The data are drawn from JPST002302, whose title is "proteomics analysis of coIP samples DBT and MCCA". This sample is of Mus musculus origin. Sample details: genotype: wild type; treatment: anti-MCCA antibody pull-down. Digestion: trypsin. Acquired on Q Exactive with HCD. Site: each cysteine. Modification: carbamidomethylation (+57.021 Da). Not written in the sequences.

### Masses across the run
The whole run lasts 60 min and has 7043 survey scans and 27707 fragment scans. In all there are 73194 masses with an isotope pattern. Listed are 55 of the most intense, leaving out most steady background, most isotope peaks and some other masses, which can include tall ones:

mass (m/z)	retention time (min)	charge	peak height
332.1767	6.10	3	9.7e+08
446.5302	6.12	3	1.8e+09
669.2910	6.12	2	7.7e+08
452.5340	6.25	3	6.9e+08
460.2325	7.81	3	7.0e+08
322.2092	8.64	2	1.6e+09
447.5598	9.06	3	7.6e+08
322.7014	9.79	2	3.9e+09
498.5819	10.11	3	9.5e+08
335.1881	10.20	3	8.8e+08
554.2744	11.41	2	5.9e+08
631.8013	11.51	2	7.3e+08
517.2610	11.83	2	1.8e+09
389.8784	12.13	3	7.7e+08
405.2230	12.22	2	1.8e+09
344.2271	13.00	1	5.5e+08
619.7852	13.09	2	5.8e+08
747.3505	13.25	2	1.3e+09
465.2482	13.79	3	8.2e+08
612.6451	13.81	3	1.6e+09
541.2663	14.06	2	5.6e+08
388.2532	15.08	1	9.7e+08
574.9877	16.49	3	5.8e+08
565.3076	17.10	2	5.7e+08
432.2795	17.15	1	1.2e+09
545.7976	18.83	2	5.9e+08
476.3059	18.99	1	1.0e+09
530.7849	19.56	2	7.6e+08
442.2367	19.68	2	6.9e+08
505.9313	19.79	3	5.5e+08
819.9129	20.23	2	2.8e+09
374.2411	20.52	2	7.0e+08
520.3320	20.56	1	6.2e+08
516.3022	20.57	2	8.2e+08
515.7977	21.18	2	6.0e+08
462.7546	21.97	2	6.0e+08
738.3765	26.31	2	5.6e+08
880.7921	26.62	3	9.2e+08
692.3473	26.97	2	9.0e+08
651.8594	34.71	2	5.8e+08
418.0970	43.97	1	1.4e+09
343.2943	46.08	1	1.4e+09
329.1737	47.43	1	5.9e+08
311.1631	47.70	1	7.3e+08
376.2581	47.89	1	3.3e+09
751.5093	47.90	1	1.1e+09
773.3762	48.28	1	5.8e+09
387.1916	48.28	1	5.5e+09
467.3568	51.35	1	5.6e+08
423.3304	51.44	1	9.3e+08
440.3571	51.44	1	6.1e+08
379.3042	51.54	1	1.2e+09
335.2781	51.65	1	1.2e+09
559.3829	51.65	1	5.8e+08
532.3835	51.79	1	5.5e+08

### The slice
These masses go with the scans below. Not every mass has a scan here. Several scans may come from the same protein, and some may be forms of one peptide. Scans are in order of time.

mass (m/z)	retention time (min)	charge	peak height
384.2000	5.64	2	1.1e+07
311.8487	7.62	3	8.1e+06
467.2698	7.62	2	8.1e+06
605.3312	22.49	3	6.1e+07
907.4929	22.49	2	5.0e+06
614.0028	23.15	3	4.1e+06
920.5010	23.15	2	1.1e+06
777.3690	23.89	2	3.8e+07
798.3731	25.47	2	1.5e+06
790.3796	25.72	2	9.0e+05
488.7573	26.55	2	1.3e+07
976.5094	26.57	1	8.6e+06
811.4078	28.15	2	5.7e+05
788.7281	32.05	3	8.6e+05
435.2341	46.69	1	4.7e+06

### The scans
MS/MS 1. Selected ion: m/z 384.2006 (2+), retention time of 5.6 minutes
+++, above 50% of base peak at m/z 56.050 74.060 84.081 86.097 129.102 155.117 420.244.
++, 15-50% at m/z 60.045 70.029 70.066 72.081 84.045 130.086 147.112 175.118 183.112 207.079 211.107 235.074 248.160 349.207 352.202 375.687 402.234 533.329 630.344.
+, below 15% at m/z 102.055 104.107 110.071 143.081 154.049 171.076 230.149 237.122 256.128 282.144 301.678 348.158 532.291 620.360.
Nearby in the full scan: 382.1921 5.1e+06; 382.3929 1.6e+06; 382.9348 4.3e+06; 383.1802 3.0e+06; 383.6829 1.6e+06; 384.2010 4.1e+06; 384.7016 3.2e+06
Peptide call: M(ox)SIATTK, secure
Assignments: y4 420.244; imm T 74.060; imm L/I 86.097; imm K-NH3 84.081; y1-H2O 129.102; y1 147.112; y2 248.160; y3 349.207; y1-NH3 130.086; y4-H2O 402.234; y5 533.329; precursor-CH4SO(2+) 352.202; imm S 60.045; precursor-NH3(2+) 375.687; a2 207.079; b2 235.074; b2-CH4SO 171.076; y2-H2O 230.149; y6-H2O(2+) 301.678; y6 620.360; b3 348.158

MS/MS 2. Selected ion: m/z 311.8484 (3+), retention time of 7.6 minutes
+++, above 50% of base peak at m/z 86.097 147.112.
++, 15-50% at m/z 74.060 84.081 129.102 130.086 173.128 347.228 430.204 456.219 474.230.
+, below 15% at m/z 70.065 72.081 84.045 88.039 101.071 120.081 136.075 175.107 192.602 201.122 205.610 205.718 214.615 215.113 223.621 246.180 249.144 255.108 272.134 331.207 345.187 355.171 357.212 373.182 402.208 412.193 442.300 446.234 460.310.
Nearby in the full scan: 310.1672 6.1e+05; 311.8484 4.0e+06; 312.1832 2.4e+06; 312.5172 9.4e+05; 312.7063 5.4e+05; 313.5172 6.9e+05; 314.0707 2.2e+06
Peptide call: DRTTLTVK, secure
Assignments: imm L/I 86.097; y1 147.112; int. TV-CO 173.128; y1(2+) 74.060; b4 474.230; y1-NH3 130.086; y1-H2O 129.102; y3 347.228; imm K-NH3 84.081; b4-H2O 456.219; b2-NH3 255.108; y2 246.180; b2 272.134; imm V 72.081; a4 446.234; a1 88.039; b3 373.182; int. TV 201.122; y4 460.310; a3 345.187; b3-H2O 355.171; y4-H2O 442.300

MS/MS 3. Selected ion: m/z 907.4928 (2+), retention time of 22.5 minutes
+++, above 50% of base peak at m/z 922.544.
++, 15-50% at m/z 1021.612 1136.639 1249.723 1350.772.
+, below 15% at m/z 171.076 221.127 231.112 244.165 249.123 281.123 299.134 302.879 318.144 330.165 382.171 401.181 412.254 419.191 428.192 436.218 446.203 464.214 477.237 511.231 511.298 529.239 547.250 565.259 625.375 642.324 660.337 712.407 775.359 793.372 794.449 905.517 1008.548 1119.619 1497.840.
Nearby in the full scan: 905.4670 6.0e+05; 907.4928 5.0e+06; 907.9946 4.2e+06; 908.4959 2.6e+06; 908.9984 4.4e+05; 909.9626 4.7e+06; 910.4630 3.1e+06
Peptide call: AGSTFTIDVPISGRPAPK, secure
Assignments: y9 922.544; y11 1136.639; y10 1021.612; y13 1350.772; y12 1249.723; b6-H2O 547.250; y7 712.407; b4-H2O 299.134; b8 793.372; b5-H2O 446.203; y14 1497.840; int. TF 249.123; y2 244.165; int. PISGR 511.298; y9-NH3 905.517; y4 412.254; b8-H2O 775.359; b7-H2O 660.337; y6 625.375; int. TID 330.165; a5 436.218; int. TF-H2O 231.112; b5 464.214; int. FTID 477.237; b6 565.259; y11-NH3 1119.619; int. TF-CO 221.127

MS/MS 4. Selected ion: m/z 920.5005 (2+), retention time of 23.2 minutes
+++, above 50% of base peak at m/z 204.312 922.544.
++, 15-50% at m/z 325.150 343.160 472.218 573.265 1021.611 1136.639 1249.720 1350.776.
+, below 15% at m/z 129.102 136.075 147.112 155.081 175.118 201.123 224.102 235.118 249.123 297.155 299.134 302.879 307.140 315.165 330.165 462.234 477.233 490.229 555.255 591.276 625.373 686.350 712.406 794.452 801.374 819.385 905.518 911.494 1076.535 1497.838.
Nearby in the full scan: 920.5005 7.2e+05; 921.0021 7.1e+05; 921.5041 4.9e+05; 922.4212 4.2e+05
Compared with scan 3, the neutral mass is about 26.02 Da heavier. Recurring here: that scan's y6, y7, y9, y10, y11, y12, y13 and y14. Shifted by that mass: that scan's b5 to 490.229, b6 to 591.276, b8 to 819.385.
Peptide call: (+26)-AGSTFTIDVPISGRPAPK, probable
Assignments: y9 922.544; b6-H2O 573.265; y11 1136.639; b4-H2O 325.150; y10 1021.611; y13 1350.776; b5-H2O 472.218; b4 343.160; y12 1249.720; b6 591.276; b7-H2O 686.350; y1-H2O 129.102; b2 155.081; b8 819.385; y7 712.406; y1 147.112; b5 490.229; y14 1497.838; int. TF 249.123; b8-H2O 801.374; a5 462.234; int. FTID 477.233; b3-H2O 224.102; y9-NH3 905.518; precursor-H2O(2+) 911.494; int. IS 201.123; int. TID 330.165; a4 315.165; y6 625.373

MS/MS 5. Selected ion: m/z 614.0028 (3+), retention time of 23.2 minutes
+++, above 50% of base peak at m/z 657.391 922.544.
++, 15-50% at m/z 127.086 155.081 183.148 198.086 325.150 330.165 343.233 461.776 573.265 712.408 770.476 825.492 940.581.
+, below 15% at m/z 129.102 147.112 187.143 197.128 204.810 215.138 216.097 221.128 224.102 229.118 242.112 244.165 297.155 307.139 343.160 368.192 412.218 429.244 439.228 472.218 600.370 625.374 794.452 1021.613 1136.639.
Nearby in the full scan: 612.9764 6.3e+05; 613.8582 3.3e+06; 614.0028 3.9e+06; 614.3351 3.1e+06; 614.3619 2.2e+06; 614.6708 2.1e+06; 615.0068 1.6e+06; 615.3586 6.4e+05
Same neutral mass as scan 4, at another charge and at about the same time. The peaks in common include that scan's b2, b4, y1, y6, y7, y9, y10 and y11.
Peptide call: (+26)-AGSTFTIDVPISGRPAPK, probable
Assignments: y9 922.544; y7 712.408; b4-H2O 325.150; y9(2+) 461.776; b2 155.081; int. TID 330.165; y8 825.492; b6-H2O 573.265; a2 127.086; y11 1136.639; int. TI-CO 187.143; y1 147.112; int. VP 197.128; b5-H2O 472.218; b3 242.112; y1-H2O 129.102; y2 244.165; b4 343.160; int. ID 229.118; b3-H2O 224.102; y6 625.374; int. TI 215.138; y10 1021.613

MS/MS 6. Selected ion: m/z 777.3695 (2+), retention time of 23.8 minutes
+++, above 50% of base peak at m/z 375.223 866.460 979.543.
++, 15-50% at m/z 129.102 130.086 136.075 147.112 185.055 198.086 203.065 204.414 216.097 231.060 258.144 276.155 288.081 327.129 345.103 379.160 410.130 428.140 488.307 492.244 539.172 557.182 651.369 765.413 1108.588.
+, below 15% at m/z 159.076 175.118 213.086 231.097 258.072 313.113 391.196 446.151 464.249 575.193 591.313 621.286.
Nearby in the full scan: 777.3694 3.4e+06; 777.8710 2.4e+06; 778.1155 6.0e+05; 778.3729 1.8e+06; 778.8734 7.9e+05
Peptide call: DDGGTEITNYIVEK, secure
Assignments: y7 866.460; y3 375.223; y8 979.543; b2 231.060; y1 147.112; y2-H2O 258.144; y2 276.155; int. TNY 379.160; y9 1108.588; y4 488.307; b6-H2O 557.182; y1-H2O 129.102; int. ITNY 492.244; y6 765.413; b5-H2O 428.140; int. TN 216.097; b4 345.103; b3 288.081; a2 203.065; y1-NH3 130.086; y5 651.369; int. TN-H2O 198.086; imm Y 136.075; int. TE 231.097; b6 575.193; int. TE-H2O 213.086; int. GT 159.076; b5 446.151; int. NYI 391.196

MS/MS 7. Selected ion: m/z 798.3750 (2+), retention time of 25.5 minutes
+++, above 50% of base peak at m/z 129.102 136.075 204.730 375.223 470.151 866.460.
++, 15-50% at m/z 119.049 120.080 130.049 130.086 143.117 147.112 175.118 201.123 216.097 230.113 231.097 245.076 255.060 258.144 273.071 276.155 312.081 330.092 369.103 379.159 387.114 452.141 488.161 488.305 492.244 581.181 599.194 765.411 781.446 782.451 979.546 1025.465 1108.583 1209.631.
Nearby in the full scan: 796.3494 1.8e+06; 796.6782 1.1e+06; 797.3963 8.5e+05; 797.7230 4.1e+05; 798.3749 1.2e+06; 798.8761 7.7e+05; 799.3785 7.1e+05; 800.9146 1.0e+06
Compared with scan 6, the neutral mass is about 42.01 Da heavier. Shared peaks include that scan's y1, y2, y3, y4, y6, y7, y8 and y9. Shifted by that mass: that scan's b2 to 273.071, b3 to 330.092, b4 to 387.114, b5 to 488.161.
Peptide call: (ac)-DDGGTEITNYIVEK, favoured
Assignments: y7 866.460; y1-H2O 129.102; y3 375.223; b5-H2O 470.151; imm Y 136.075; b6-H2O 599.194; b3 330.092; b2 273.071; y2-H2O 258.144; y9 1108.583; y8 979.546; y1 147.112; y2 276.155; y4 488.305; b2-H2O 255.060; b4 387.114; int. ITNY 492.244; b3-H2O 312.081; b4-H2O 369.103; int. TN 216.097; y1-NH3 130.086; int. TNY 379.159; a1 130.049; y6 765.411; a2 245.076; int. TE 231.097; y10 1209.631; b5 488.161

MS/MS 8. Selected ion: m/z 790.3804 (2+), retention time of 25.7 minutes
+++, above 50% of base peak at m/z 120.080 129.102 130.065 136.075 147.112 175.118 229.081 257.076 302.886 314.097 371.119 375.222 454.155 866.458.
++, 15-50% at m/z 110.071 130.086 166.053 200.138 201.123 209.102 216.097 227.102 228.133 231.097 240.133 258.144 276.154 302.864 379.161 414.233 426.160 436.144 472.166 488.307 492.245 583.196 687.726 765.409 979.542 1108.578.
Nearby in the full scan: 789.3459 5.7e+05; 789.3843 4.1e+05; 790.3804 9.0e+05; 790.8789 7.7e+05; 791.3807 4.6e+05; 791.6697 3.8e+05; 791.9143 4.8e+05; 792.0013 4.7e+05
Compared with scan 6, the neutral mass is about 26.02 Da heavier. The peaks in common include that scan's y1, y2, y3, y4, y6, y7, y8 and y9. Moved by the same mass: that scan's b2 to 257.076, b3 to 314.097, b4 to 371.119, b5 to 472.166.
Peptide call: (+26)-DDGGTEITNYIVEK, probable
Assignments: b2 257.076; y1-H2O 129.102; b5-H2O 454.155; imm Y 136.075; y7 866.458; y1 147.112; a2 229.081; b4 371.119; b3 314.097; y3 375.222; y1-NH3 130.086; y8 979.542; b6-H2O 583.196; y9 1108.578; y2-H2O 258.144; y2 276.154; y4 488.307; int. ITNY 492.245; int. TN 216.097; int. TNY 379.161; int. TE 231.097; y6 765.409; b5 472.166

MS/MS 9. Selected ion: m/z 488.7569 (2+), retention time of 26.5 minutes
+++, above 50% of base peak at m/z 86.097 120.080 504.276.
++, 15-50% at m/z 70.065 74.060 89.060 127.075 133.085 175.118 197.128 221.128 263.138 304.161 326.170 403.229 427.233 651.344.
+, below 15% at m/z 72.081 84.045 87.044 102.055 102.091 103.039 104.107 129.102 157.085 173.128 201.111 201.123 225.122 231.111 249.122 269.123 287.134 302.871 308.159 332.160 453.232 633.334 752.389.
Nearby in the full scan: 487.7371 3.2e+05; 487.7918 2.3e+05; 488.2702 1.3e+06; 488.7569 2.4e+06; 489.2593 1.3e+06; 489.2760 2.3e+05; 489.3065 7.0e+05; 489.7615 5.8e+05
Peptide call: (pyro)-QLTFTVER, secure
Assignments: y4 504.276; imm F 120.080; imm L/I 86.097; imm T 74.060; y1 175.118; y3 403.229; int. TF-CO 221.128; y5 651.344; y2 304.161; a2 197.128; b3 326.170; imm V 72.081; b2 225.122; y5-H2O 633.334; int. TF 249.122; a1 84.045; y2-NH3 287.134; y6 752.389; imm E 102.055; int. TV 201.123; int. TF-H2O 231.111; b3-H2O 308.159; int. TV-CO 173.128

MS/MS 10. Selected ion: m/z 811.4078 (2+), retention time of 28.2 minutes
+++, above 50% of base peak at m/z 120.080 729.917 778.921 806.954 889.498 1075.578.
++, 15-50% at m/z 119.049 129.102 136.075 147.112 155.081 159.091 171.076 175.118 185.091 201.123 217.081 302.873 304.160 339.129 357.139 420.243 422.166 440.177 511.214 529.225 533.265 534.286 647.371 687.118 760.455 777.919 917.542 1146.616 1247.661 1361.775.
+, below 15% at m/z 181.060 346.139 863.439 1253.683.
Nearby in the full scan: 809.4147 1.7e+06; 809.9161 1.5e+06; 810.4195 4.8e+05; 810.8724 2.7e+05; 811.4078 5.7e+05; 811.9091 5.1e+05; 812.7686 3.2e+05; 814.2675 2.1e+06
Peptide call: ESGTTAWQ(deam)LINSSVK, secure
Assignments: y9 1075.578; y8 889.498; y10 1146.616; y7 760.455; y1-H2O 129.102; y6 647.371; y5 534.286; y11 1247.661; y1 147.112; b2 217.081; y4 420.243; imm W 159.091; b6-H2O 529.225; b4-H2O 357.139

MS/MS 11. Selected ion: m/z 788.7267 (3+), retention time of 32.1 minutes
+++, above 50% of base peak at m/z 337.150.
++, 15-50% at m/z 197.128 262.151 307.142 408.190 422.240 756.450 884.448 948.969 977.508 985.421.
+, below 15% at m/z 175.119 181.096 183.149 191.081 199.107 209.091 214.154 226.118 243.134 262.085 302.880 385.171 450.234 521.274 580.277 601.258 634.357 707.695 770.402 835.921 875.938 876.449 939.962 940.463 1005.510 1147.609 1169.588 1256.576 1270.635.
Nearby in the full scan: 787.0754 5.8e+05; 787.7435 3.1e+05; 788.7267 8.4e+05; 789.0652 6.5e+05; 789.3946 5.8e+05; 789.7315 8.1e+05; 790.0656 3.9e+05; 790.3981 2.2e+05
Peptide call: EPQIEPTADLTGITNQLITCK with a sodium ion in place of a proton (+21.982 Da); the site is not settled, probable
Assignments: b3-H2O 337.150; y16(2+) 884.448; y3 408.190; y8 977.508; y2 307.142; y17(2+) 948.969; b9-H2O 985.421; b4-H2O 450.234; b2-H2O 209.091; y4 521.274; y17-NH3(2+) 940.463; a2 199.107; b12-H2O 1256.576; y5 634.357; int. PQ 226.118; y18(2+) 1005.510; y16-NH3(2+) 875.938; y10 1147.609; y17-H2O(2+) 939.962; int. TC 262.085; y15(2+) 835.921; int. IE 243.134

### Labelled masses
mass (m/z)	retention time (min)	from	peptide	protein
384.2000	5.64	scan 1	M(ox)SIATTK	Ttn
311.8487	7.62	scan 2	DRTTLTVK	Ttn
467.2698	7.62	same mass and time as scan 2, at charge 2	DRTTLTVK	Ttn
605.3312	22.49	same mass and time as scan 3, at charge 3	AGSTFTIDVPISGRPAPK	Ttn
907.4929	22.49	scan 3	AGSTFTIDVPISGRPAPK	Ttn
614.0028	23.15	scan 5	(+26)-AGSTFTIDVPISGRPAPK	Ttn
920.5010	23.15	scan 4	(+26)-AGSTFTIDVPISGRPAPK	Ttn
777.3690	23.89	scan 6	DDGGTEITNYIVEK	Ttn
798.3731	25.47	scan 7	(ac)-DDGGTEITNYIVEK (uncertain)	Ttn, if the peptide is right
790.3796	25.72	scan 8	(+26)-DDGGTEITNYIVEK	Ttn
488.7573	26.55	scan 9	(pyro)-QLTFTVER	Ttn
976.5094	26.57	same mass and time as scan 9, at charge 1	(pyro)-QLTFTVER	Ttn
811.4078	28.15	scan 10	ESGTTAWQ(deam)LINSSVK	Ttn
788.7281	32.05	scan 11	EPQIEPTADLTGITNQLITCK with a sodium ion in place of a proton (+21.982 Da); the site is not settled	Ttn
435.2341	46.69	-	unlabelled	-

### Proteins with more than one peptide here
- Scans 1, 2, 3, 4, 5, 6, 8, 9, 10 and 11: 7 peptides of Titin (Ttn, A2ASS6). These scans cover residues 30389-30396, 30429-30467, 30483-30497, 30556-30569 and 30571-30585 of its 35213 residues. Scan 7 may belong here too.